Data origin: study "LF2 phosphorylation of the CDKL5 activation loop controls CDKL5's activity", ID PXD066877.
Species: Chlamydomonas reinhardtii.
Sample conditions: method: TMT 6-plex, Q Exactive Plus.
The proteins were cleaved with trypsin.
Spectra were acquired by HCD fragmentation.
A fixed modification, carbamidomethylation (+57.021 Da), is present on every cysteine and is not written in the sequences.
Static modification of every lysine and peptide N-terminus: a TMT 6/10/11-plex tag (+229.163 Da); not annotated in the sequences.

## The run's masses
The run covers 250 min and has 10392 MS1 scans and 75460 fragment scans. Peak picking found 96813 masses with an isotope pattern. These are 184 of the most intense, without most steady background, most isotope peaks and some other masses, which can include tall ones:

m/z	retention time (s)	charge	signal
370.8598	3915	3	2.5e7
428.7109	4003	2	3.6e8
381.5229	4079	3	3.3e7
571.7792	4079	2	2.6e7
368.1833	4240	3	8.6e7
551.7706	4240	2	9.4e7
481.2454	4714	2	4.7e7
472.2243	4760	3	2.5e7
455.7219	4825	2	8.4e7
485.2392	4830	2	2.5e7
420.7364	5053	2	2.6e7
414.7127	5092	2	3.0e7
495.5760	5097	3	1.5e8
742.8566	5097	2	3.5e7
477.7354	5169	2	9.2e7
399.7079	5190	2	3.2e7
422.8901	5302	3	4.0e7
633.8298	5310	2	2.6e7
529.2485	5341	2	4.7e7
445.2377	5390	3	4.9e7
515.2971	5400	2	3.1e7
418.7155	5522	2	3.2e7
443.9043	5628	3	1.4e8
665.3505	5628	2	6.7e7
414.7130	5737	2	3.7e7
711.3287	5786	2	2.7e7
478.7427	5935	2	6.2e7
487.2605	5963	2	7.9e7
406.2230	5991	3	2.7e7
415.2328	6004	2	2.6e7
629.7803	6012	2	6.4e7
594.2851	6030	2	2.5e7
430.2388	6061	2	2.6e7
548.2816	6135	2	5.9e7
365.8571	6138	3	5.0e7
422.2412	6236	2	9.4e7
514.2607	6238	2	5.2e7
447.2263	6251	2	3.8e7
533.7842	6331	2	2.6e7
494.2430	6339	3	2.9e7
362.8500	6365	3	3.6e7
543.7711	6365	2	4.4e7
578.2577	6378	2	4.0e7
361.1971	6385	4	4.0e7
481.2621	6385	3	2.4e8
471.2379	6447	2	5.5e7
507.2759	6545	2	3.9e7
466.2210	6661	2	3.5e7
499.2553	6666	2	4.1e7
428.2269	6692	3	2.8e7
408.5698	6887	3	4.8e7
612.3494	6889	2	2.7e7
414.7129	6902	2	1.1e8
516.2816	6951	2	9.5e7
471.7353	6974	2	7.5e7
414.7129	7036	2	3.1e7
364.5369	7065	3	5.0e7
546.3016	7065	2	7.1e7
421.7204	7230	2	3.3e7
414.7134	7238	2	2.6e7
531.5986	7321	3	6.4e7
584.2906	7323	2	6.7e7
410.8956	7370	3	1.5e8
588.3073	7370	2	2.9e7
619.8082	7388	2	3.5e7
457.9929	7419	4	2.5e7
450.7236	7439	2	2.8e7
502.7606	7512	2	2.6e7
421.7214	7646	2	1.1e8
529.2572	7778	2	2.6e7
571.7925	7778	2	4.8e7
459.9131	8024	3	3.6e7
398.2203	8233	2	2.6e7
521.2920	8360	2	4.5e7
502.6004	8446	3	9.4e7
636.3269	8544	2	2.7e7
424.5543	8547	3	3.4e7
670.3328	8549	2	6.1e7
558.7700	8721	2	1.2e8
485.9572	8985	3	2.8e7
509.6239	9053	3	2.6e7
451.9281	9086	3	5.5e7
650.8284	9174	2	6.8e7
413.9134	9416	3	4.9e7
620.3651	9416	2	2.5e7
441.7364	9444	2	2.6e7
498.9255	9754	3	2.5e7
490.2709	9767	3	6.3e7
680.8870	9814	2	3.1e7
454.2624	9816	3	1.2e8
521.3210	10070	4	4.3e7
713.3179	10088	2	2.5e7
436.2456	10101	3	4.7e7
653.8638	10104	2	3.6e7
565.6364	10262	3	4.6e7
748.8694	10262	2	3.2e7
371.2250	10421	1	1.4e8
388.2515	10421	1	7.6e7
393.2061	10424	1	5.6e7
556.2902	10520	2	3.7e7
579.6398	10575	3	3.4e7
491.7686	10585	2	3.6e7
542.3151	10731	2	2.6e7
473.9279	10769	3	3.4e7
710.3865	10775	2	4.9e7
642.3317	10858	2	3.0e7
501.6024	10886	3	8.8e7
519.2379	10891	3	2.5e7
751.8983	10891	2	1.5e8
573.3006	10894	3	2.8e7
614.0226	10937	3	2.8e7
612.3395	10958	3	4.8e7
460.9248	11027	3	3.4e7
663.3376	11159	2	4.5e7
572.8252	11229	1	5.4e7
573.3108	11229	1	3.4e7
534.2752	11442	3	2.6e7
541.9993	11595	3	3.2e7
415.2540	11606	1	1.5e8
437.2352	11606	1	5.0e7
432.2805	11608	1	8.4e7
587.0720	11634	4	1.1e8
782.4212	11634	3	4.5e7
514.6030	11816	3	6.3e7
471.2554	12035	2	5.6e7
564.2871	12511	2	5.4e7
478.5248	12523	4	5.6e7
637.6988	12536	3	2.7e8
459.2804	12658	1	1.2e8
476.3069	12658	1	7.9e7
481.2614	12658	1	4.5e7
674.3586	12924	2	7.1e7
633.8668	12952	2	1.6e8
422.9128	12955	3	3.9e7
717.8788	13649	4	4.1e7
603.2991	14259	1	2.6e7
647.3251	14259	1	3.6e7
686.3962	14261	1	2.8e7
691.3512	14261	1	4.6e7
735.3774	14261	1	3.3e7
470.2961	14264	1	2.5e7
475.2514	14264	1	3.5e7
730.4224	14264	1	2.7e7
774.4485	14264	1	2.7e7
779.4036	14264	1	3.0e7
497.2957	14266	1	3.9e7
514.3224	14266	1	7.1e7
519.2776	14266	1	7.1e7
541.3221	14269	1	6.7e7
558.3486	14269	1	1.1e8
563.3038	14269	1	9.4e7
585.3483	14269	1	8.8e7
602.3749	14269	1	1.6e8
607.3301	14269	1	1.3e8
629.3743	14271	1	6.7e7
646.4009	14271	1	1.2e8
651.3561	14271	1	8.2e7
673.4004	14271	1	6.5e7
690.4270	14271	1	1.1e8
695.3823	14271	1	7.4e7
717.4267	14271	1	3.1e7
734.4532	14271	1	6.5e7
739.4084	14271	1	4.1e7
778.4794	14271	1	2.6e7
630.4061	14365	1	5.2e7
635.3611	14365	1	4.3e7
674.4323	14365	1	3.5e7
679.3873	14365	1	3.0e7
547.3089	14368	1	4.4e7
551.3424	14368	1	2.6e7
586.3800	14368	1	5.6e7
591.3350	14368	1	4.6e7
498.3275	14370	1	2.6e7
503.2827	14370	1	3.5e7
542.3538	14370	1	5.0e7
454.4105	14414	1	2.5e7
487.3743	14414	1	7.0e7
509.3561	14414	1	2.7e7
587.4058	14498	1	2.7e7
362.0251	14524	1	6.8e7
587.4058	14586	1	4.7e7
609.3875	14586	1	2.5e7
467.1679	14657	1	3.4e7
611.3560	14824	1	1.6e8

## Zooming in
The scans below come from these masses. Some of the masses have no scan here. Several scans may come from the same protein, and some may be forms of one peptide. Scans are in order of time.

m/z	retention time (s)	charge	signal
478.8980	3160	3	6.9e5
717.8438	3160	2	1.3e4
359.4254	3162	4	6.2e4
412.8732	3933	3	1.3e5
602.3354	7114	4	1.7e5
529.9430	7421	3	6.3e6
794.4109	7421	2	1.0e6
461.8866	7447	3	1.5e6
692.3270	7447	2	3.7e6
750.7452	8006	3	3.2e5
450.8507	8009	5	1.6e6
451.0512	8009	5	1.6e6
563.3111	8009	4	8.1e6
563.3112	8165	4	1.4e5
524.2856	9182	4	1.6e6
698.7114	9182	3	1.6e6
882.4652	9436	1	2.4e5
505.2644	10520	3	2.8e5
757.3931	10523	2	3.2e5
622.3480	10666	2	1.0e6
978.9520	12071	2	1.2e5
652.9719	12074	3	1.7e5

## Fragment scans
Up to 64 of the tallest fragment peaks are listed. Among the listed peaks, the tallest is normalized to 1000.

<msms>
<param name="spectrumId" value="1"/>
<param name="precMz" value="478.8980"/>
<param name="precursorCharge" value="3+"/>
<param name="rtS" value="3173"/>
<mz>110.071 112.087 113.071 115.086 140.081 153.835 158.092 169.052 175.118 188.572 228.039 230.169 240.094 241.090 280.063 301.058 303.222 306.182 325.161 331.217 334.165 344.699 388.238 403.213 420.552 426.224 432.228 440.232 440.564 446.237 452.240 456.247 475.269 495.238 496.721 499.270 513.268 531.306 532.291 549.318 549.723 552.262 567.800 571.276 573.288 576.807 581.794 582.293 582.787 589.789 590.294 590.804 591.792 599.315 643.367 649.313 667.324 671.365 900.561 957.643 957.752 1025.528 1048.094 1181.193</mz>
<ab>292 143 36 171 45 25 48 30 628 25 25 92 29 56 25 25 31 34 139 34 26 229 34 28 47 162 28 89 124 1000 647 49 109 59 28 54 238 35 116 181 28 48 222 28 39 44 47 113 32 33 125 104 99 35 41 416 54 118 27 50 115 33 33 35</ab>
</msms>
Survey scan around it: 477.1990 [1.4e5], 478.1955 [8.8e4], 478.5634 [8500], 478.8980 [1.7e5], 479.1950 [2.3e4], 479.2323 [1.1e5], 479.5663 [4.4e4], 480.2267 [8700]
Annotation: 175.118 = y1 +R, 331.217 = b1 +T, 388.238 = b2 +G, 475.269 = b3 +S, 532.291 = b4 +G, 344.699 = b5(2+) +R, 158.092 = y1-17, 495.238 = y4-98, 552.262 = y5-98, 649.313 = y6-98, 325.161 = y6-98(2+), 403.213 = y7-98(2+), 671.365 = b5-17, 456.247 = b8-98(2+), 496.721 = b8-17(2+), 1025.528 = b9-98, 513.268 = b9-98(2+), 581.794 = b10-98(2+), 303.222 = a1, 446.237 = parent-98(3+), 110.071 = Imm-H, 112.087 = Imm-R-17, 230.169 = whole tag
Suggested sequence: TGSGRPGS(ph)NHR - confident, 99%
Source protein: EF-hand domain-containing protein (CHLRE_09g401550v5, A0A2K3DCR9)

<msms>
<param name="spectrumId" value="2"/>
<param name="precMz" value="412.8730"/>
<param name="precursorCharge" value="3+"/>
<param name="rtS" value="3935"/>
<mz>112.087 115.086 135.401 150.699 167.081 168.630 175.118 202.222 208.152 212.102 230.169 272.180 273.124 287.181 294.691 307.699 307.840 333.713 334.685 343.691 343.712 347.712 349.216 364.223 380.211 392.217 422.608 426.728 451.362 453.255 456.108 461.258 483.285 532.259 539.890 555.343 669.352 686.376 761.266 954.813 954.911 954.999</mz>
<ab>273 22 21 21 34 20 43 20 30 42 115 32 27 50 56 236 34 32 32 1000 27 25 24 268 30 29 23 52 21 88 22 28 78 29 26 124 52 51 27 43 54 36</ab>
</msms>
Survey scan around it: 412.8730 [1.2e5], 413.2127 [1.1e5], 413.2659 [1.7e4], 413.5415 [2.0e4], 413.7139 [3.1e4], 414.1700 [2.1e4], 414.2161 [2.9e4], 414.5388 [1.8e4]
Annotation: no ion series assigned
Suggested sequence: unidentified

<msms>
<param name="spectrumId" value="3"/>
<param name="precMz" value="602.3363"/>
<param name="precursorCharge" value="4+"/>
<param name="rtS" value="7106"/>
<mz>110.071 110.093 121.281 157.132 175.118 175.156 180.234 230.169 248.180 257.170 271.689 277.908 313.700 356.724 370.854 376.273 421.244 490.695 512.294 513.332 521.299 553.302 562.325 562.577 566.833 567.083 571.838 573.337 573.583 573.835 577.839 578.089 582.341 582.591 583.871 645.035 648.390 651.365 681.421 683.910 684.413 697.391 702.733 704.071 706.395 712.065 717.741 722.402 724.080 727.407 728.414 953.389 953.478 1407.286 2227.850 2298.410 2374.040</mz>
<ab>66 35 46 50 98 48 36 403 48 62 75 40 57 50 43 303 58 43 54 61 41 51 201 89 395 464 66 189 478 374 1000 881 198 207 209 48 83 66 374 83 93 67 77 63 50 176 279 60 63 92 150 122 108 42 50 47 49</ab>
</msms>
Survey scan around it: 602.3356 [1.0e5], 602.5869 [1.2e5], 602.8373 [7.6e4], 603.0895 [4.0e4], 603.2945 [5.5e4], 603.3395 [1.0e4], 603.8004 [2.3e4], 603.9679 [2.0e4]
Annotation: 376.273 = y1 +K, 513.332 = y2 +H, 257.170 = y2(2+), 681.421 = y4 +PA, 583.871 = y7(2+) +GAK, 648.390 = y8(2+) +E, 683.910 = y9(2+) +A, 271.689 = b2(2+) +RR, 313.700 = b3-17(2+), 356.724 = b4-98(2+), 421.244 = b5-98(2+), 577.839 = parent-98(4+), 110.071 = Imm-H, 230.169 = whole tag, 578.089 = parent-98(4+) isotope, 684.413 = y9(2+) isotope
Suggested sequence: RRTS(ph)ETAEGAKPAHK - leaning, 65%; or RRT(ph)SETAEGAKPAHK - doubtful, 35%
Source protein: Uncharacterized protein (CHLRE_15g639100v5, A0A2K3CWR1)

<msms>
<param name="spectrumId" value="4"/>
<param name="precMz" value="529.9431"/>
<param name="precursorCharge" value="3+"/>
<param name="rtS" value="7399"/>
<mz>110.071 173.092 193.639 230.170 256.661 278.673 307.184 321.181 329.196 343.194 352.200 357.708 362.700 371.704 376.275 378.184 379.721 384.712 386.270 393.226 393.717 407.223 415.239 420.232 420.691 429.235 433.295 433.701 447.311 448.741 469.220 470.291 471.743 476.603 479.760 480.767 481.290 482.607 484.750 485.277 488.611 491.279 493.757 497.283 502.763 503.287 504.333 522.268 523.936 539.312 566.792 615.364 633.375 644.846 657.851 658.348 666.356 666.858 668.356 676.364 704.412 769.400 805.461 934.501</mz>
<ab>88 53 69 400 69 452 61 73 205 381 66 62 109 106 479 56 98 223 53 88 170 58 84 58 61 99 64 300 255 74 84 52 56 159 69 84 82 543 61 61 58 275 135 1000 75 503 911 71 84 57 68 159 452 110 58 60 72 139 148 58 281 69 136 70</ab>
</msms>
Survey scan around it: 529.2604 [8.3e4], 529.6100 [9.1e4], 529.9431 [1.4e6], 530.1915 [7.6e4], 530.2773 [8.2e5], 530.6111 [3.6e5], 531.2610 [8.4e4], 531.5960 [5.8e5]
Annotation: 376.275 = y1 +K, 447.311 = y2 +A, 504.333 = y3 +G, 633.375 = y4 +E, 704.412 = y5 +A, 805.461 = y6 +T, 934.501 = y7 +E, 386.270 = b1 +R, 193.639 = b1(2+), 615.364 = y4-18, 470.291 = b2-17, 278.673 = b3-98(2+), 343.194 = b4-98(2+), 393.717 = b5-98(2+), 433.701 = b5-18(2+), 429.235 = b6-98(2+), 469.220 = b6-18(2+), 493.757 = b7-98(2+), 522.268 = b8-98(2+), 497.283 = parent-98(3+), 523.936 = parent-18(3+), 173.092 = int TA, 230.170 = whole tag
Suggested sequence: RTS(ph)ETAEGAK - fairly confident, 95%
Source protein: Uncharacterized protein (CHLRE_15g639100v5, A0A2K3CWR1)

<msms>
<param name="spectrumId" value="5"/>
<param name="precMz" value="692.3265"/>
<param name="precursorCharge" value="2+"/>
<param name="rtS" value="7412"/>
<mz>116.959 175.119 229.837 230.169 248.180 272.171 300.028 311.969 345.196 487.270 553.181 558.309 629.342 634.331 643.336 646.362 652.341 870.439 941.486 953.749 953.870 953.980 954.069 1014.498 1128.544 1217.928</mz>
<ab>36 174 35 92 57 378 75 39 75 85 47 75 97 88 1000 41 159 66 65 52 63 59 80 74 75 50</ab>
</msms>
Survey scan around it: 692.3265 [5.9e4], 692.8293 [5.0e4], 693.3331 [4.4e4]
Annotation: 175.119 = y1 +R, 272.171 = y2 +P, 345.196 = b1 +D, 487.270 = b3 +AA, 558.309 = b4 +A, 629.342 = b5 +A, 941.486 = y11-98, 1014.498 = b10-98, 643.336 = parent-98(2+), 230.169 = whole tag
Suggested sequence: DAAAAASTGS(ph)PR - fairly confident, 85%; or DAAAAAS(ph)TGSPR - doubtful, 5%
Source protein: EF-hand domain-containing protein (CHLRE_09g401550v5, A0A2K3DCR9)

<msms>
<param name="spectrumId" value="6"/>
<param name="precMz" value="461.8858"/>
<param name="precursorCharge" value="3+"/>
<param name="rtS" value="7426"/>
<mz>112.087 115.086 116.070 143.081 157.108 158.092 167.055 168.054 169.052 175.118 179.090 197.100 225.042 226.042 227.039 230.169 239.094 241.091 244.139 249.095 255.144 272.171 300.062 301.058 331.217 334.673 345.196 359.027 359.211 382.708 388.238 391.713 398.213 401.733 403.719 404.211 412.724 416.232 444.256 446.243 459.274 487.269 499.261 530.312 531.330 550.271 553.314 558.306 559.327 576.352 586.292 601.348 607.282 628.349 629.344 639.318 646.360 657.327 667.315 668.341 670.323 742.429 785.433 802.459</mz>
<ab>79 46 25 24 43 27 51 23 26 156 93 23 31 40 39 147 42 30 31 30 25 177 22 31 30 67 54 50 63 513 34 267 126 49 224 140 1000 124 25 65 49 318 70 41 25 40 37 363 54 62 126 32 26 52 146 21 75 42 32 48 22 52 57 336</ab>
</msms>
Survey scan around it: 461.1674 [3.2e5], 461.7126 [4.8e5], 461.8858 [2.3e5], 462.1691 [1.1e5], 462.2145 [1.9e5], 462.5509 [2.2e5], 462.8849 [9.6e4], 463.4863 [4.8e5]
The same neutral mass as scan 5, at another charge and at about the same time. Recurring here: that scan's b1, b3, b4, b5, y1 and y2.
Annotation: 175.118 = y1 +R, 272.171 = y2 +P, 345.196 = b1 +D, 416.232 = b2 +A, 487.269 = b3 +A, 558.306 = b4 +A, 629.344 = b5 +A, 157.108 = y1-18, 158.092 = y1-17, 255.144 = y2-17, 398.213 = y4-98, 499.261 = y5-98, 586.292 = y6-98, 657.327 = y7-98, 388.238 = a2, 459.274 = a3, 530.312 = a4, 601.348 = a5, 112.087 = Imm-R-17, 230.169 = whole tag
Suggested sequence: DAAAAASTGS(ph)PR - fairly confident, 95%
Source protein: EF-hand domain-containing protein (CHLRE_09g401550v5, A0A2K3DCR9)

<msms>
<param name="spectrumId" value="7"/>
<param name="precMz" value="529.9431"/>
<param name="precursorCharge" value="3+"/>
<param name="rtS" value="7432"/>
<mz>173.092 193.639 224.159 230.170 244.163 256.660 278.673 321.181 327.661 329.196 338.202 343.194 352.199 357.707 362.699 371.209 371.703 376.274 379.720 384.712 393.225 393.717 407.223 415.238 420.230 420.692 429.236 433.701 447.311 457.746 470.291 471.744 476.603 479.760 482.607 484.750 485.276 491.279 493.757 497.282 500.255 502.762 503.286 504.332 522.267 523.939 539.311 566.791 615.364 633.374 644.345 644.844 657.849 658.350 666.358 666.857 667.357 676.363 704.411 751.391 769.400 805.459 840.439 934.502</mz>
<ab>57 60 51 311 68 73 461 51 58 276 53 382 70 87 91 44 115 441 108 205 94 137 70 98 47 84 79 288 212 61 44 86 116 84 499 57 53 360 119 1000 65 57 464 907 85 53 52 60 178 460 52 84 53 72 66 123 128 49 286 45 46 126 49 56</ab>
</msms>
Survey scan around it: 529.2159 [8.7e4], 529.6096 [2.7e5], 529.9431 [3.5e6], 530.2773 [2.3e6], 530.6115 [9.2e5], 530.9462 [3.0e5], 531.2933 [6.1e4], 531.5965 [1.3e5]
Same precursor as scan 4. The peaks in common include that scan's b1(2+), y1, y2, y3, y4, y5, y6 and y7.
Annotation: 376.274 = y1 +K, 447.311 = y2 +A, 224.159 = y2(2+), 504.332 = y3 +G, 633.374 = y4 +E, 704.411 = y5 +A, 805.459 = y6 +T, 934.502 = y7 +E, 193.639 = b1(2+) +R, 244.163 = b2(2+) +T, 327.661 = b3(2+) +S(ph), 615.364 = y4-18, 470.291 = b2-17, 278.673 = b3-98(2+), 343.194 = b4-98(2+), 393.717 = b5-98(2+), 433.701 = b5-18(2+), 429.236 = b6-98(2+), 493.757 = b7-98(2+), 522.267 = b8-98(2+), 497.282 = parent-98(3+), 523.939 = parent-18(3+), 173.092 = int TA, 230.170 = whole tag
Suggested sequence: RTS(ph)ETAEGAK - confident, 98%
Source protein: Uncharacterized protein (CHLRE_15g639100v5, A0A2K3CWR1)

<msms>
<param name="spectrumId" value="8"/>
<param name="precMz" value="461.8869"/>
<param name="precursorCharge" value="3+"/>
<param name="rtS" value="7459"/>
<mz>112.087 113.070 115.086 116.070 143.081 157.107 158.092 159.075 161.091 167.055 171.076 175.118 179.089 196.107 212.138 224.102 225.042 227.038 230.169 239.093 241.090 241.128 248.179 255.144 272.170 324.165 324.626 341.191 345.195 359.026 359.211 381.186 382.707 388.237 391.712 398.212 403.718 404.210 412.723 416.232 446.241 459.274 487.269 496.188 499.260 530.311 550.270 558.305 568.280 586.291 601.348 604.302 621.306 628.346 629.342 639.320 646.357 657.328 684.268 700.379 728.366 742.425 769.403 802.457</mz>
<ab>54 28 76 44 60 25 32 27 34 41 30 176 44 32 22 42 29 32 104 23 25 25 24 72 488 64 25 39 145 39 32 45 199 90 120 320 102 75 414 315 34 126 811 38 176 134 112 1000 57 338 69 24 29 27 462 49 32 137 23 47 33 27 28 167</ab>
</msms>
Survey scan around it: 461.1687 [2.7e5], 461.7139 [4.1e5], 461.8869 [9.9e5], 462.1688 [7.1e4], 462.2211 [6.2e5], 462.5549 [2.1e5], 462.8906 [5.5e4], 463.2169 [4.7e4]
Same neutral mass as scan 5, at another charge. Recurring here: scan 5's b1, b3, b4, b5, y1 and y2.
Annotation: 175.118 = y1 +R, 272.170 = y2 +P, 496.188 = y4 +GS(ph), 684.268 = y6 +ST, 345.195 = b1 +D, 416.232 = b2 +A, 487.269 = b3 +A, 558.305 = b4 +A, 629.342 = b5 +A, 700.379 = b6 +A, 157.107 = y1-18, 158.092 = y1-17, 255.144 = y2-17, 341.191 = y3-98, 398.212 = y4-98, 499.260 = y5-98, 586.291 = y6-98, 657.328 = y7-98, 728.366 = y8-98, 769.403 = b7-18, 388.237 = a2, 459.274 = a3, 530.311 = a4, 601.348 = a5, 115.086 = int AA-28, 143.081 = int AA, 159.075 = int AS, 112.087 = Imm-R-17, 230.169 = whole tag
Suggested sequence: DAAAAASTGS(ph)PR - confident, 99%
Source protein: EF-hand domain-containing protein (CHLRE_09g401550v5, A0A2K3DCR9)

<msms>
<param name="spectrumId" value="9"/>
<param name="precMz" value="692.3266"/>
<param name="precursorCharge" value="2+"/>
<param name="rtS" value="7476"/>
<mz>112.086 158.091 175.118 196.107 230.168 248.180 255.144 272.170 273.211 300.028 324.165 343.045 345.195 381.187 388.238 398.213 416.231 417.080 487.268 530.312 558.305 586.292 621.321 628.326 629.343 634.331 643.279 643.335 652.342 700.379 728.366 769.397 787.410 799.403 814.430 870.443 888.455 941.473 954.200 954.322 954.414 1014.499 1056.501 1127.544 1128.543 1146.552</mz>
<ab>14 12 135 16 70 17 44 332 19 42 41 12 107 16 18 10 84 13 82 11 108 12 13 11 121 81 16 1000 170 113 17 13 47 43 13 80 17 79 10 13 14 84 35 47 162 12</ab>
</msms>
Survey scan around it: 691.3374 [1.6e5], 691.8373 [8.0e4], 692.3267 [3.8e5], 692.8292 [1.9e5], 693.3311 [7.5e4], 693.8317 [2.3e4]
Same precursor as scan 5. Recurring here: scan 5's b1, b3, b4, b5, y1 and y2.
Annotation: 175.118 = y1 +R, 272.170 = y2 +P, 345.195 = b1 +D, 416.231 = b2 +A, 487.268 = b3 +A, 558.305 = b4 +A, 629.343 = b5 +A, 700.379 = b6 +A, 787.410 = b7 +S, 888.455 = b8 +T, 158.091 = y1-17, 255.144 = y2-17, 398.213 = y4-98, 586.292 = y6-98, 728.366 = y8-98, 799.403 = y9-98, 941.473 = y11-98, 769.397 = b7-18, 870.443 = b8-18, 1014.499 = b10-98, 388.238 = a2, 530.312 = a4, 643.335 = parent-98(2+), 112.086 = Imm-R-17, 230.168 = whole tag
Suggested sequence: DAAAAASTGS(ph)PR - confident, 99%
Source protein: EF-hand domain-containing protein (CHLRE_09g401550v5, A0A2K3DCR9)

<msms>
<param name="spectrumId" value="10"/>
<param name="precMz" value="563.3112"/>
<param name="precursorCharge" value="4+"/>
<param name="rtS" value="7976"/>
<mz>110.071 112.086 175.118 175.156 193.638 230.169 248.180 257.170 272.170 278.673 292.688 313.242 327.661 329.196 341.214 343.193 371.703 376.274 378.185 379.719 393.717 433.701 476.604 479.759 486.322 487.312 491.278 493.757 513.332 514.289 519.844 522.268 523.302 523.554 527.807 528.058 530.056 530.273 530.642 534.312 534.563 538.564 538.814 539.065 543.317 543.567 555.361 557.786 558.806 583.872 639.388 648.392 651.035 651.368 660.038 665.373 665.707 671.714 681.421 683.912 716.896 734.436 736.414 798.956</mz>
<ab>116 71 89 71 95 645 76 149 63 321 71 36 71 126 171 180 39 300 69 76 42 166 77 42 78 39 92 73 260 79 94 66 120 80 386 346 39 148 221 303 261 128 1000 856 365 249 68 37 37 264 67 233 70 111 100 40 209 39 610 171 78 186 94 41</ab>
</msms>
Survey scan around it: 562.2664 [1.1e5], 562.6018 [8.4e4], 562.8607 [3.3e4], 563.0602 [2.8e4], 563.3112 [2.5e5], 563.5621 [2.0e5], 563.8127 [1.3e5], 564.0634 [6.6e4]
Compared with scan 7, this peptide measures about 662.41 Da heavier. Recurring here: scan 7's b1(2+), b3(2+) and y1. Shifted by that mass, divided by the ion's charge: scan 7's y2(2+) to 555.361 (y6(2+) here).
Annotation: 376.274 = y1 +K, 513.332 = y2 +H, 257.170 = y2(2+), 292.688 = y3(2+) +A, 681.421 = y4 +P, 341.214 = y4(2+), 519.844 = y5(2+) +K, 555.361 = y6(2+) +A, 583.872 = y7(2+) +G, 648.392 = y8(2+) +E, 683.912 = y9(2+) +A, 734.436 = y10(2+) +T, 798.956 = y11(2+) +E, 193.638 = b1(2+) +R, 487.312 = b2 +T, 327.661 = b3(2+) +S(ph), 639.388 = y8-18(2+), 278.673 = b3-98(2+), 343.193 = b4-98(2+), 393.717 = b5-98(2+), 433.701 = b5-18(2+), 493.757 = b7-98(2+), 522.268 = b8-98(2+), 557.786 = b9-98(2+), 736.414 = b10-98(2+), 538.814 = parent-98(4+), 558.806 = parent-18(4+), 486.322 = int GAK, 110.071 = Imm-H, 112.086 = Imm-R-17, 230.169 = whole tag, 539.065 = parent-98(4+) isotope
Suggested sequence: RTS(ph)ETAEGAKPAHK - fairly confident, 90%; or RT(ph)SETAEGAKPAHK - doubtful, 5%
Source protein: Uncharacterized protein (CHLRE_15g639100v5, A0A2K3CWR1)

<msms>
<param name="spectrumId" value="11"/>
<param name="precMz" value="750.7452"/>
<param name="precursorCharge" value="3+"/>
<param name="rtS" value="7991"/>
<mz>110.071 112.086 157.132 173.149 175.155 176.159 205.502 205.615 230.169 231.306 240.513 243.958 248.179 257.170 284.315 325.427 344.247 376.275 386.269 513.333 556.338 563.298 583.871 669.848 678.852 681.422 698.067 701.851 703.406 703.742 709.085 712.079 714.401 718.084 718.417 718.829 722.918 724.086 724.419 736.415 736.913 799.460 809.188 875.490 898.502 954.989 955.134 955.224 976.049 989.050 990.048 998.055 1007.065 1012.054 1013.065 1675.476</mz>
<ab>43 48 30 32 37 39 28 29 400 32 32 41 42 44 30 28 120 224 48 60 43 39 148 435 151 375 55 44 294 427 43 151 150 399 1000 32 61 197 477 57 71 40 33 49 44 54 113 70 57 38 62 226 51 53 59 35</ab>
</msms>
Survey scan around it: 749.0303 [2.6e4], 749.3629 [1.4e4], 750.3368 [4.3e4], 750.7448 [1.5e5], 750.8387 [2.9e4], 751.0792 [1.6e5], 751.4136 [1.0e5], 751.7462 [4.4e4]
Annotation: 376.275 = y1 +K, 513.333 = y2 +H, 257.170 = y2(2+), 681.422 = y4 +PA, 583.871 = y7(2+) +GAK, 386.269 = b1 +R, 556.338 = b3-98, 736.415 = b10-98(2+), 718.084 = parent-98(3+), 110.071 = Imm-H, 112.086 = Imm-R-17, 230.169 = whole tag, 718.417 = parent-98(3+) isotope, 736.913 = b10-98(2+) isotope
Suggested sequence: RTS(ph)ETAEGAKPAHK - tentative, 40%; or RTSET(ph)AEGAKPAHK - doubtful, 25%; or RT(ph)SETAEGAKPAHK - doubtful, 20%
Source protein: Uncharacterized protein (CHLRE_15g639100v5, A0A2K3CWR1)

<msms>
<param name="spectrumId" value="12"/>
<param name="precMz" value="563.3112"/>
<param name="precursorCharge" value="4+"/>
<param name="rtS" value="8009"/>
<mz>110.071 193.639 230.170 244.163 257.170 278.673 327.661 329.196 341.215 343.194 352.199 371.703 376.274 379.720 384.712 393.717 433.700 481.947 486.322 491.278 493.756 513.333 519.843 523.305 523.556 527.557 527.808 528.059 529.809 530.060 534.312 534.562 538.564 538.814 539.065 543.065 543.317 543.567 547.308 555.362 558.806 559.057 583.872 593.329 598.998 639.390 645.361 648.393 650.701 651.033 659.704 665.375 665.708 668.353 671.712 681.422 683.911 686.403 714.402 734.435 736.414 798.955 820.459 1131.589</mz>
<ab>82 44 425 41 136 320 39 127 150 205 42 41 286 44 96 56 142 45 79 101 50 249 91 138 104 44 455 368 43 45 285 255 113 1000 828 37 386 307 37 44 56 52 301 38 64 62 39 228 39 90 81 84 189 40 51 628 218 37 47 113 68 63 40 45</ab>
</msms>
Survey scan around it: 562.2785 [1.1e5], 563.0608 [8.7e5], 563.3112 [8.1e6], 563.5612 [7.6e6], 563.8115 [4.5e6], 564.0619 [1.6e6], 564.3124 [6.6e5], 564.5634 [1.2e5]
Same precursor as scan 10. Recurring here: that scan's y4(2+), y5(2+), y6(2+), y7(2+), y8(2+), y9(2+), y10(2+) and y11(2+).
Annotation: 376.274 = y1 +K, 513.333 = y2 +H, 257.170 = y2(2+), 681.422 = y4 +PA, 341.215 = y4(2+), 519.843 = y5(2+) +K, 555.362 = y6(2+) +A, 583.872 = y7(2+) +G, 648.393 = y8(2+) +E, 683.911 = y9(2+) +A, 734.435 = y10(2+) +T, 798.955 = y11(2+) +E, 193.639 = b1(2+) +R, 244.163 = b2(2+) +T, 327.661 = b3(2+) +S(ph), 639.390 = y8-18(2+), 278.673 = b3-98(2+), 343.194 = b4-98(2+), 393.717 = b5-98(2+), 433.700 = b5-18(2+), 493.756 = b7-98(2+), 736.414 = b10-98(2+), 820.459 = b12-98(2+), 538.814 = parent-98(4+), 558.806 = parent-18(4+), 559.057 = parent-17(4+), 486.322 = int GAK, 110.071 = Imm-H, 230.170 = whole tag, 539.065 = parent-98(4+) isotope
Suggested sequence: RTS(ph)ETAEGAKPAHK - fairly confident, 95%; or RT(ph)SETAEGAKPAHK - doubtful, 5%
Source protein: Uncharacterized protein (CHLRE_15g639100v5, A0A2K3CWR1)

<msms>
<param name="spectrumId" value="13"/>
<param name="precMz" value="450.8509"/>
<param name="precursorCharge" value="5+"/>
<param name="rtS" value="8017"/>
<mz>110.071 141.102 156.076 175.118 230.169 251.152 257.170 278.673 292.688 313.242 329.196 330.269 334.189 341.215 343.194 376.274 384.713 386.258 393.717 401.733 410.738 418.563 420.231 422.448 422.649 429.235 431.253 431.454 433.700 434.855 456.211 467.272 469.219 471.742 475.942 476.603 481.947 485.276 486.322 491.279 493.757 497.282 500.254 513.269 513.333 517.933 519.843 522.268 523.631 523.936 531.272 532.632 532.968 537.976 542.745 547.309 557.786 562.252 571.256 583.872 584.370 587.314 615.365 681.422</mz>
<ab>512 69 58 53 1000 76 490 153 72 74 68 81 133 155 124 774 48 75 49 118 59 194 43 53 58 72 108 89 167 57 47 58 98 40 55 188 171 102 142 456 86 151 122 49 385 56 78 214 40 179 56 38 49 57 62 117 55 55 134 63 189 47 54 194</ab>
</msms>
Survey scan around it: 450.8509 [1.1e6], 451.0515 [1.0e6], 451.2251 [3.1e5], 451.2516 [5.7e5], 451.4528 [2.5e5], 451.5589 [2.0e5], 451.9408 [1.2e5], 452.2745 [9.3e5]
The same neutral mass as scan 10, in a different charge state. Recurring here: scan 10's y1, y2, y2(2+), y3(2+), y4, y4(2+), y5(2+) and y7(2+).
Annotation: 376.274 = y1 +K, 513.333 = y2 +H, 257.170 = y2(2+), 584.370 = y3 +A, 292.688 = y3(2+), 681.422 = y4 +P, 341.215 = y4(2+), 519.843 = y5(2+) +K, 583.872 = y7(2+) +GA, 532.968 = y11(3+), 542.745 = b7(2+), 571.256 = b8(2+) +G, 523.936 = b10(3+) +AK, 278.673 = b3-98(2+), 343.194 = b4-98(2+), 393.717 = b5-98(2+), 433.700 = b5-18(2+), 429.235 = b6-98(2+), 469.219 = b6-18(2+), 493.757 = b7-98(2+), 522.268 = b8-98(2+), 562.252 = b8-18(2+), 557.786 = b9-98(2+), 431.253 = parent-98(5+), 486.322 = int GAK, 615.365 = int EGAK, 110.071 = Imm-H, 230.169 = whole tag, 431.454 = parent-98(5+) isotope
Suggested sequence: RTS(ph)ETAEGAKPAHK - leaning, 80%; or RT(ph)SETAEGAKPAHK - doubtful, 20%
Source protein: Uncharacterized protein (CHLRE_15g639100v5, A0A2K3CWR1)

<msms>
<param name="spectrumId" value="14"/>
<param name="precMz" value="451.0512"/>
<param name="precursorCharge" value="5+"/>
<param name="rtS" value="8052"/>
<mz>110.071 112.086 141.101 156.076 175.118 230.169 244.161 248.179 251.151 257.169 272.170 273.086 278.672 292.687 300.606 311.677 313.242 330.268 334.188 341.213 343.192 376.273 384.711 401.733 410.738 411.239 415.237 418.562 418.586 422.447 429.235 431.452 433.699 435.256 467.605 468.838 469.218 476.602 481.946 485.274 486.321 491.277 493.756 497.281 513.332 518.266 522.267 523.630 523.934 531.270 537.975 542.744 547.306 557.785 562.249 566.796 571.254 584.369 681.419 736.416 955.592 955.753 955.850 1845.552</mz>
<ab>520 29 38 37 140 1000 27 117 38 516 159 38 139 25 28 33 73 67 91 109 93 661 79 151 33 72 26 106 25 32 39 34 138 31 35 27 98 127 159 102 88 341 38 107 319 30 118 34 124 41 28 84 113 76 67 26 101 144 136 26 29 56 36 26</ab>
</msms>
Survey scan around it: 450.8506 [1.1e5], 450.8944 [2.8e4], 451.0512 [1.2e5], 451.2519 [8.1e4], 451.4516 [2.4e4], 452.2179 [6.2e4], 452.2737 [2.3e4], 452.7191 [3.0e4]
Annotation: 376.273 = y1 +K, 513.332 = y2 +H, 257.169 = y2(2+), 584.369 = y3 +A, 292.687 = y3(2+), 681.419 = y4 +P, 341.213 = y4(2+), 244.161 = b2(2+) +RT, 542.744 = b7(2+), 571.254 = b8(2+) +G, 523.934 = b10(3+) +AK, 278.672 = b3-98(2+), 343.192 = b4-98(2+), 433.699 = b5-18(2+), 429.235 = b6-98(2+), 469.218 = b6-18(2+), 493.756 = b7-98(2+), 522.267 = b8-98(2+), 562.249 = b8-18(2+), 557.785 = b9-98(2+), 736.416 = b10-98(2+), 486.321 = int GAK, 110.071 = Imm-H, 112.086 = Imm-R-17, 230.169 = whole tag
Suggested sequence: RTS(ph)ETAEGAKPAHK isolated at M+1 - fairly confident, 90%; or RT(ph)SETAEGAKPAHK isolated at M+1 - doubtful, 5%
Source protein: Uncharacterized protein (CHLRE_15g639100v5, A0A2K3CWR1)

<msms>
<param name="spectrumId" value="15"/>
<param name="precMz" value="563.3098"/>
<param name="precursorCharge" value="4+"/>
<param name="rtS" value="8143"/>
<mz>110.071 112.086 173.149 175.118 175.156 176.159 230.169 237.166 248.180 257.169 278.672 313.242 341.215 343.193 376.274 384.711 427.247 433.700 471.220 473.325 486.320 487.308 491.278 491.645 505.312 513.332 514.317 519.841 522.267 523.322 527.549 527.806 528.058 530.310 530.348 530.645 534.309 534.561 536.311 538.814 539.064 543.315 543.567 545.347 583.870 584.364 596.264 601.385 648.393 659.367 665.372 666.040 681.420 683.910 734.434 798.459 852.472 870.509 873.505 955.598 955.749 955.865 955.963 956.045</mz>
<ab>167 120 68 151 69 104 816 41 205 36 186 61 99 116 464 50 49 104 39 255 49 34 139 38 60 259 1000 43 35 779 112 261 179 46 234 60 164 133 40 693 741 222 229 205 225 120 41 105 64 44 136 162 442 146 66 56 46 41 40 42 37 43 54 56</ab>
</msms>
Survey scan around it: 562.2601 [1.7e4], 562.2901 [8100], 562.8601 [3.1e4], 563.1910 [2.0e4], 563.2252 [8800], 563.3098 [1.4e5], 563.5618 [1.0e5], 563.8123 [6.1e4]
The same precursor as scan 10, but 3 min later. The peaks in common include that scan's y2(2+), y4, y4(2+), y5(2+), y7(2+), y8(2+), y9(2+) and y10(2+).
Annotation: 376.274 = y1 +K, 513.332 = y2 +H, 257.169 = y2(2+), 584.364 = y3 +A, 681.420 = y4 +P, 341.215 = y4(2+), 519.841 = y5(2+) +K, 583.870 = y7(2+) +GA, 648.393 = y8(2+) +E, 683.910 = y9(2+) +A, 734.434 = y10(2+) +T, 278.672 = b3-98(2+), 343.193 = b4-98(2+), 433.700 = b5-18(2+), 522.267 = b8-98(2+), 538.814 = parent-98(4+), 486.320 = int GAK, 110.071 = Imm-H, 112.086 = Imm-R-17, 230.169 = whole tag, 539.064 = parent-98(4+) isotope
Suggested sequence: RTS(ph)ETAEGAKPAHK - leaning, 80%; or RT(ph)SETAEGAKPAHK - doubtful, 20%
Source protein: Uncharacterized protein (CHLRE_15g639100v5, A0A2K3CWR1)

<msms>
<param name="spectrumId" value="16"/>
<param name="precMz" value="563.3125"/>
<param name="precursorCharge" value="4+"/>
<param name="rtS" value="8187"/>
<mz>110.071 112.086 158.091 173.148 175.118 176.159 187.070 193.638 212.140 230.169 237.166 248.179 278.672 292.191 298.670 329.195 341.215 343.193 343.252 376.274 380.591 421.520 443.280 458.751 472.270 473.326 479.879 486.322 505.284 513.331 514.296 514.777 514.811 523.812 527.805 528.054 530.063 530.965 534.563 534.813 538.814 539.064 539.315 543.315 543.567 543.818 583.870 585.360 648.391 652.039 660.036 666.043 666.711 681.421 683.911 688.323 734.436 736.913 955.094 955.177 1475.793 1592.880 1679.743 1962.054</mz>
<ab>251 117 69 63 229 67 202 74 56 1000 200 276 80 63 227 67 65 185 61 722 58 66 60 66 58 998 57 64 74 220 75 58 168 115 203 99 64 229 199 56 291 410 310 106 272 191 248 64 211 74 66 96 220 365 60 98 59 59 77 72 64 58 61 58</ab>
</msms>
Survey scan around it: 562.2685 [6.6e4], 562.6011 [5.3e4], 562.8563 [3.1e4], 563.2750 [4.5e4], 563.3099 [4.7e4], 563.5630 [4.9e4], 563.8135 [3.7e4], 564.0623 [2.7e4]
The same precursor as scan 10, but 4 min later. The peaks in common include that scan's y1, y2, y4, y4(2+), y7(2+), y8(2+), y9(2+) and y10(2+).
Annotation: 376.274 = y1 +K, 513.331 = y2 +H, 681.421 = y4 +PA, 341.215 = y4(2+), 583.870 = y7(2+) +GAK, 648.391 = y8(2+) +E, 683.911 = y9(2+) +A, 734.436 = y10(2+) +T, 193.638 = b1(2+) +R, 278.672 = b3-98(2+), 343.193 = b4-98(2+), 538.814 = parent-98(4+), 486.322 = int GAK, 110.071 = Imm-H, 112.086 = Imm-R-17, 230.169 = whole tag, 539.064 = parent-98(4+) isotope, 539.315 = parent-98(4+) 2nd isotope
Suggested sequence: RTS(ph)ETAEGAKPAHK - leaning, 65%; or RT(ph)SETAEGAKPAHK - doubtful, 35%
Source protein: Uncharacterized protein (CHLRE_15g639100v5, A0A2K3CWR1)

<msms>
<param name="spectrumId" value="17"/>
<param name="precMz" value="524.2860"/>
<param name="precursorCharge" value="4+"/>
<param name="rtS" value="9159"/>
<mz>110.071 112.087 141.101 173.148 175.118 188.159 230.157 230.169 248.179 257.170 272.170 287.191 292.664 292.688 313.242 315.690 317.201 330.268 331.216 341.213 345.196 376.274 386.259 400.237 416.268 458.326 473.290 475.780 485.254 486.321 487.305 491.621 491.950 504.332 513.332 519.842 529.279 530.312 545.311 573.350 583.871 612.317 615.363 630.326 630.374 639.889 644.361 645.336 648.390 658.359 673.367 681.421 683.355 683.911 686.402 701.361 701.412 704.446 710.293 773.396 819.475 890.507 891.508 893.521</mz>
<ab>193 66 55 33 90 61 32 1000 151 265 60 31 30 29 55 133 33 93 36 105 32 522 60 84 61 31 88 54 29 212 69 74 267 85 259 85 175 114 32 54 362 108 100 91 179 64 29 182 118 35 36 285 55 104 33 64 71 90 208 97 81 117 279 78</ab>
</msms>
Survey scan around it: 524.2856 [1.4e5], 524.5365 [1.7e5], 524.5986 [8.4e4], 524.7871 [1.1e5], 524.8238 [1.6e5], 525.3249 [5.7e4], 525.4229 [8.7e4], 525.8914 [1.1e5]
Relative to scan 10, this peptide measures about 156.10 Da lighter. Shared peaks include that scan's y2(2+), y3(2+), y4, y4(2+), y5(2+), y7(2+), y8(2+) and y9(2+). Moved by the same mass: scan 10's b2 to 331.216 (b1 here).
Annotation: 376.274 = y1 +K, 513.332 = y2 +H, 257.170 = y2(2+), 292.688 = y3(2+) +A, 681.421 = y4 +P, 341.213 = y4(2+), 519.842 = y5(2+) +K, 583.871 = y7(2+) +GA, 648.390 = y8(2+) +E, 683.911 = y9(2+) +A, 331.216 = b1 +T, 400.237 = b2-98, 529.279 = b3-98, 630.326 = b4-98, 710.293 = b4-18, 701.361 = b5-98, 658.359 = b9-98(2+), 486.321 = int GAK, 615.363 = int EGAK, 110.071 = Imm-H, 230.169 = whole tag
Suggested sequence: TS(ph)ETAEGAKPAHK - fairly confident, 95%
Source protein: Uncharacterized protein (CHLRE_15g639100v5, A0A2K3CWR1)

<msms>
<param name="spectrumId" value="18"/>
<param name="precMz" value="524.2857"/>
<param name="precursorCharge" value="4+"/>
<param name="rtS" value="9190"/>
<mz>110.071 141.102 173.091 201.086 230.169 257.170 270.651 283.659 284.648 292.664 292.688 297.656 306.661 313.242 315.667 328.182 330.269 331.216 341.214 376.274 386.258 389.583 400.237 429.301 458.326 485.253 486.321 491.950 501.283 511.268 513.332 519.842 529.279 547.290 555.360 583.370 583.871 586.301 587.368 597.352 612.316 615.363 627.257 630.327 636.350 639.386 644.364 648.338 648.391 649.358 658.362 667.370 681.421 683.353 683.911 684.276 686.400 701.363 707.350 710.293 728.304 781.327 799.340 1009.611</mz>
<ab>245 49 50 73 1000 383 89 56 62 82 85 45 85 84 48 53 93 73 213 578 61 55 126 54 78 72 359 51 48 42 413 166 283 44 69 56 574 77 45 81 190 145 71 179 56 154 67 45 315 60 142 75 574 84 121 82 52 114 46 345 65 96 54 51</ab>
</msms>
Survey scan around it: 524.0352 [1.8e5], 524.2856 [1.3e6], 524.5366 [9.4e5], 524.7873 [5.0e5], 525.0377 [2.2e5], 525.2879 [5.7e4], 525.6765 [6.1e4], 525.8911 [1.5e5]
Same precursor as scan 17. Recurring here: scan 17's y2(2+), y3(2+), y4, y4(2+), y5(2+), y7(2+), y8(2+) and y9(2+).
Annotation: 376.274 = y1 +K, 513.332 = y2 +H, 257.170 = y2(2+), 292.688 = y3(2+) +A, 681.421 = y4 +P, 341.214 = y4(2+), 519.842 = y5(2+) +K, 555.360 = y6(2+) +A, 583.871 = y7(2+) +G, 389.583 = y7(3+), 648.391 = y8(2+) +E, 683.911 = y9(2+) +A, 331.216 = b1 +T, 627.257 = b3 +S(ph)E, 728.304 = b4 +T, 799.340 = b5 +A, 707.350 = b9(2+), 639.386 = y8-18(2+), 400.237 = b2-98, 529.279 = b3-98, 630.327 = b4-98, 710.293 = b4-18, 701.363 = b5-98, 781.327 = b5-18, 658.362 = b9-98(2+), 173.091 = int TA, 201.086 = int AE, 429.301 = int AK, 486.321 = int GAK, 583.370 = int GAKP, 615.363 = int EGAK, 110.071 = Imm-H, 230.169 = whole tag
Suggested sequence: TS(ph)ETAEGAKPAHK - fairly confident, 95%; or T(ph)SETAEGAKPAHK - doubtful, 5%
Source protein: Uncharacterized protein (CHLRE_15g639100v5, A0A2K3CWR1)

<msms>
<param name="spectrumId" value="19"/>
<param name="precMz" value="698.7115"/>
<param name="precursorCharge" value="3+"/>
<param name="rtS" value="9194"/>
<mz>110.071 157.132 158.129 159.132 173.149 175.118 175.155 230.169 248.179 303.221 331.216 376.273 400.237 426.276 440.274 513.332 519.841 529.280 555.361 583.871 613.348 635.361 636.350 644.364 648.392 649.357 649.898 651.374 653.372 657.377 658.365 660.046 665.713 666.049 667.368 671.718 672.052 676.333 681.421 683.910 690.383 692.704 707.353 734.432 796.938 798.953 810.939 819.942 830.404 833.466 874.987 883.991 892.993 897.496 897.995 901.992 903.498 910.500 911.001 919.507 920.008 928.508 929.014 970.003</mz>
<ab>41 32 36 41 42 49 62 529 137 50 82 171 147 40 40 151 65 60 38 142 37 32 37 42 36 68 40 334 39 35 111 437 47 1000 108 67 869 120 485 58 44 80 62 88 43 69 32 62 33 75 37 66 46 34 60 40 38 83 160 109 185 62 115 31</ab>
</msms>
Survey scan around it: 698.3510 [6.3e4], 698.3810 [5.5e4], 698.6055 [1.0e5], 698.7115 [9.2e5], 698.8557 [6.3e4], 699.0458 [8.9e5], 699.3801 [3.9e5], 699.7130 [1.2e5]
Same neutral mass as scan 18, at another charge and at about the same time. The peaks in common include scan 18's y1, y2, y4, y5(2+), y6(2+), y7(2+), y8(2+) and y9(2+).
Annotation: 376.273 = y1 +K, 513.332 = y2 +H, 681.421 = y4 +PA, 519.841 = y5(2+) +K, 555.361 = y6(2+) +A, 583.871 = y7(2+) +G, 648.392 = y8(2+) +E, 683.910 = y9(2+) +A, 734.432 = y10(2+) +T, 798.953 = y11(2+) +E, 331.216 = b1 +T, 707.353 = b9(2+), 833.466 = y12-98(2+), 400.237 = b2-98, 529.280 = b3-98, 830.404 = b6-98, 658.365 = b9-98(2+), 810.939 = b12-98(2+), 303.221 = a1, 666.049 = parent-98(3+), 692.704 = parent-18(3+), 110.071 = Imm-H, 230.169 = whole tag
Suggested sequence: TS(ph)ETAEGAKPAHK - confident, 98%
Source protein: Uncharacterized protein (CHLRE_15g639100v5, A0A2K3CWR1)

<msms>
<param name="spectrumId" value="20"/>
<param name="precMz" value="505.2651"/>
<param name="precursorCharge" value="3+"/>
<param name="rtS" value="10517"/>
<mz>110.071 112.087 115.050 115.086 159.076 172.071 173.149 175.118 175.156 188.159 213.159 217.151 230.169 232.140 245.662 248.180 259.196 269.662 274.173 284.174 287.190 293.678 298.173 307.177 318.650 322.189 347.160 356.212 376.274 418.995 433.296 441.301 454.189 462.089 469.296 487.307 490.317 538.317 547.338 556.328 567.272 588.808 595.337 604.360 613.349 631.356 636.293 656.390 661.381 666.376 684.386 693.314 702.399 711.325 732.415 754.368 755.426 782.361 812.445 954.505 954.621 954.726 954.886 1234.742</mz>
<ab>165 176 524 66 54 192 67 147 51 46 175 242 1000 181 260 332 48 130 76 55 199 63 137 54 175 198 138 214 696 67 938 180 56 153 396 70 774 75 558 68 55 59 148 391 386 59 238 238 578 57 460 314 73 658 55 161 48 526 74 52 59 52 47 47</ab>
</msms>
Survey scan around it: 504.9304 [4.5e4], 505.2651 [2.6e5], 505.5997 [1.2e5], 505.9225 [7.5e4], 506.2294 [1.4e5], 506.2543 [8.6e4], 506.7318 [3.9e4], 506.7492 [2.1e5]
Annotation: 376.274 = y1 +K, 433.296 = y2 +G, 217.151 = y2(2+), 490.317 = y3 +G, 245.662 = y3(2+), 547.338 = y4 +G, 274.173 = y4(2+), 604.360 = y5 +G, 661.381 = y6 +G, 732.415 = y7 +A, 287.190 = b1 +G, 454.189 = b2 +S(ph), 567.272 = b3 +I, 711.325 = b5 +SG, 782.361 = b6 +A, 356.212 = b2-98, 469.296 = b3-98, 556.328 = b4-98, 636.293 = b4-18, 613.349 = b5-98, 693.314 = b5-18, 684.386 = b6-98, 755.426 = b7-98, 812.445 = b8-98, 259.196 = a1, 754.368 = a6, 115.050 = int GG, 172.071 = int GGG, 230.169 = whole tag
Suggested sequence: GS(ph)ISGAAGGGGGK - confident, 99%
Source protein: EF-hand domain-containing protein (CHLRE_09g401550v5, A0A2K3DCR9)

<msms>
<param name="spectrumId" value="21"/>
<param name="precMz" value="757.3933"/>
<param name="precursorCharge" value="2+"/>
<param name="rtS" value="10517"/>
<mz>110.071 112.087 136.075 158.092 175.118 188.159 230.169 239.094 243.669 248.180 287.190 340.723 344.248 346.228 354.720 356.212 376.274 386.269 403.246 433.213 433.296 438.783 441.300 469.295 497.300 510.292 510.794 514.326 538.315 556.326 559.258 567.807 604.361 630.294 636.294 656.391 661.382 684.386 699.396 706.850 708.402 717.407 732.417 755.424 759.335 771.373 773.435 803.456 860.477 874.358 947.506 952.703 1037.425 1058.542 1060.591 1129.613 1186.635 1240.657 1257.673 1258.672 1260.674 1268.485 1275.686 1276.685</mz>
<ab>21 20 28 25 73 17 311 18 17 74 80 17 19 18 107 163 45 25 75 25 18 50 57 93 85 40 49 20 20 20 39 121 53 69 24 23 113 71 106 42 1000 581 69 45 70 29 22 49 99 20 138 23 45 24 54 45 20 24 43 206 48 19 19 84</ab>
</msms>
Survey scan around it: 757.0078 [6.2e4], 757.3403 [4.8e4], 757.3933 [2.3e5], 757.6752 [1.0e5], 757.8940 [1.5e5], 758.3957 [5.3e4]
The same neutral mass as scan 20, at another charge and at about the same time. The peaks in common include scan 20's b1, y1, y2, y5, y6 and y7.
Annotation: 376.274 = y1 +K, 433.296 = y2 +G, 604.361 = y5 +GGG, 661.382 = y6 +G, 732.417 = y7 +A, 803.456 = y8 +A, 860.477 = y9 +G, 947.506 = y10 +S, 1060.591 = y11 +I, 287.190 = b1 +G, 1129.613 = y12-98, 356.212 = b2-98, 469.295 = b3-98, 556.326 = b4-98, 636.294 = b4-18, 684.386 = b6-98, 755.424 = b7-98, 708.402 = parent-98(2+), 230.169 = whole tag
Suggested sequence: GS(ph)ISGAAGGGGGK - confident, 99%
Source protein: EF-hand domain-containing protein (CHLRE_09g401550v5, A0A2K3DCR9)

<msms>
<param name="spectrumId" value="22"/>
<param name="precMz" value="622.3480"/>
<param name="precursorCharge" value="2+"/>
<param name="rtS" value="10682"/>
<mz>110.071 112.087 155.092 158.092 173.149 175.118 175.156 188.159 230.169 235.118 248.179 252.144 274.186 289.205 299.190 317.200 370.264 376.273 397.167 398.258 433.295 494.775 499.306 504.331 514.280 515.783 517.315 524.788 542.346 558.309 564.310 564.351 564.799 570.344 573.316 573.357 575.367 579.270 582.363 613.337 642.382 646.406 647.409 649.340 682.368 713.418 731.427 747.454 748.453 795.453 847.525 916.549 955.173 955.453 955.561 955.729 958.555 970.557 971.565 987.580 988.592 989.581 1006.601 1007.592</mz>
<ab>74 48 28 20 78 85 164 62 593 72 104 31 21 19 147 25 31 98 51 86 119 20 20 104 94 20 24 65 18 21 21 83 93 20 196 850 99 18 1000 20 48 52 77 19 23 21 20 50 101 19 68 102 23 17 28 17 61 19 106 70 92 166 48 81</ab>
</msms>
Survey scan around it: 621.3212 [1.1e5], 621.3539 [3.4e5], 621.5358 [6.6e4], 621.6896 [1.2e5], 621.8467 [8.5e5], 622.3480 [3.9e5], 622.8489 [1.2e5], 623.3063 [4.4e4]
Annotation: 376.273 = y1 +K, 433.295 = y2 +G, 504.331 = y3 +A, 575.367 = y4 +A, 646.406 = y5 +A, 747.454 = y6 +T, 397.167 = b1 +S(ph), 398.258 = b2-98, 499.306 = b3-98, 579.270 = b3-18, 570.344 = b4-98, 613.337 = parent-17(2+), 230.169 = whole tag, 647.409 = y5 isotope, 748.453 = y6 isotope
Suggested sequence: S(ph)VTAAAGK isolated at M+1 - fairly confident, 90%
Source protein: Uncharacterized protein (CHLRE_14g632350v5, A0A2K3CYS9)

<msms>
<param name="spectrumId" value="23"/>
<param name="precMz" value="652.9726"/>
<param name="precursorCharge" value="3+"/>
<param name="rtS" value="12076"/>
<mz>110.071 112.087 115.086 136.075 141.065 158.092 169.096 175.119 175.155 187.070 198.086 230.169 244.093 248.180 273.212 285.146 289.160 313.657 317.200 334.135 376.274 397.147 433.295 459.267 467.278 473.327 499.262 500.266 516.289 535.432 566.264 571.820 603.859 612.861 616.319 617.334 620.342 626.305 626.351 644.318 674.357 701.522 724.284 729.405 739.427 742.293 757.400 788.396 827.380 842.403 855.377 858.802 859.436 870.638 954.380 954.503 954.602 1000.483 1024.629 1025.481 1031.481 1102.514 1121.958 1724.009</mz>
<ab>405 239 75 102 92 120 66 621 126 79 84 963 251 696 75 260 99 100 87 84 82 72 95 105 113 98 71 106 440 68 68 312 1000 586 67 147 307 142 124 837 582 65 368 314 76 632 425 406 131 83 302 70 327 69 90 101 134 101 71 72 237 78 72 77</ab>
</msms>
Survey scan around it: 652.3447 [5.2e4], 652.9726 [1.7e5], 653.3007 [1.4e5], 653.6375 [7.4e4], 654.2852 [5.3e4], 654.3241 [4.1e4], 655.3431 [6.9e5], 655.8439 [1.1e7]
Annotation: 175.119 = y1 +R, 289.160 = y3 +GG, 459.267 = y5 +GL, 516.289 = y6 +G, 617.334 = y7 +T, 674.357 = y8 +G, 788.396 = y9 +N, 859.436 = y10 +A, 1031.481 = y12 +GD, 1102.514 = y13 +A, 317.200 = b1 +S, 742.293 = b6, 855.377 = b7 +L, 158.092 = y1-17, 499.262 = y6-17, 842.403 = y10-17, 500.266 = b4-98, 644.318 = b6-98, 724.284 = b6-18, 757.400 = b7-98, 1000.483 = b10-98, 827.380 = a7, 187.070 = int DA, 244.093 = int AGD, 112.087 = Imm-R-17, 230.169 = whole tag
Suggested sequence: SGS(ph)GSGLAGDANGTGGLGGR - fairly confident, 90%; or SGSGS(ph)GLAGDANGTGGLGGR - doubtful, 5%
Source protein: EF-hand domain-containing protein (CHLRE_09g401550v5, A0A2K3DCR9)

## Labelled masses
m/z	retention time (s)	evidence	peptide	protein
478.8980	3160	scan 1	TGSGRPGS(ph)NHR	EF-hand domain-containing protein (A0A2K3DCR9)
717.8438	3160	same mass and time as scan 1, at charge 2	TGSGRPGS(ph)NHR	EF-hand domain-containing protein (A0A2K3DCR9)
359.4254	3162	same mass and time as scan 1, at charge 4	TGSGRPGS(ph)NHR	EF-hand domain-containing protein (A0A2K3DCR9)
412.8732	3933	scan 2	unknown	-
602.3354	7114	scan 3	RRTS(ph)ETAEGAKPAHK (site uncertain)	Uncharacterized protein (A0A2K3CWR1)
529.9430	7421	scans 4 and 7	RTS(ph)ETAEGAK	Uncharacterized protein (A0A2K3CWR1)
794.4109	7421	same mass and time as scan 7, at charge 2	RTS(ph)ETAEGAK	Uncharacterized protein (A0A2K3CWR1)
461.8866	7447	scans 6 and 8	DAAAAASTGS(ph)PR	EF-hand domain-containing protein (A0A2K3DCR9)
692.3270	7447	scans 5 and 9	DAAAAASTGS(ph)PR	EF-hand domain-containing protein (A0A2K3DCR9)
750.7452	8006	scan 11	RTS(ph)ETAEGAKPAHK (site uncertain)	Uncharacterized protein (A0A2K3CWR1)
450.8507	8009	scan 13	RTS(ph)ETAEGAKPAHK (site uncertain)	Uncharacterized protein (A0A2K3CWR1)
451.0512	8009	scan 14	RTS(ph)ETAEGAKPAHK isolated at M+1 (site uncertain)	Uncharacterized protein (A0A2K3CWR1)
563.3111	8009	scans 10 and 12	RTS(ph)ETAEGAKPAHK (site uncertain)	Uncharacterized protein (A0A2K3CWR1)
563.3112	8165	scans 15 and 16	RTS(ph)ETAEGAKPAHK (site uncertain)	Uncharacterized protein (A0A2K3CWR1)
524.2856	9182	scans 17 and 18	TS(ph)ETAEGAKPAHK	Uncharacterized protein (A0A2K3CWR1)
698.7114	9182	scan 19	TS(ph)ETAEGAKPAHK	Uncharacterized protein (A0A2K3CWR1)
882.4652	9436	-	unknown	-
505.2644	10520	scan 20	GS(ph)ISGAAGGGGGK	EF-hand domain-containing protein (A0A2K3DCR9)
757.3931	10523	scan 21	GS(ph)ISGAAGGGGGK	EF-hand domain-containing protein (A0A2K3DCR9)
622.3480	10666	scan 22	S(ph)VTAAAGK isolated at M+1	Uncharacterized protein (A0A2K3CYS9)
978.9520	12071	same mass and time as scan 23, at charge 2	SGS(ph)GSGLAGDANGTGGLGGR (site uncertain)	EF-hand domain-containing protein (A0A2K3DCR9)
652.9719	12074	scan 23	SGS(ph)GSGLAGDANGTGGLGGR (site uncertain)	EF-hand domain-containing protein (A0A2K3DCR9)

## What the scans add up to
- Scans 1, 5, 6, 8, 9, 20, 21 and 23: 4 peptides of EF-hand domain-containing protein (CHLRE_09g401550v5, A0A2K3DCR9). These scans cover residues 113-123, 147-158, 186-198 and 714-733 of its 863 residues.
- Scans 3, 4, 7, 10, 11, 12, 13, 14, 15, 16, 17, 18 and 19: 4 peptides of Uncharacterized protein (CHLRE_15g639100v5, A0A2K3CWR1). These scans cover residues 33-47 of its 1070 residues.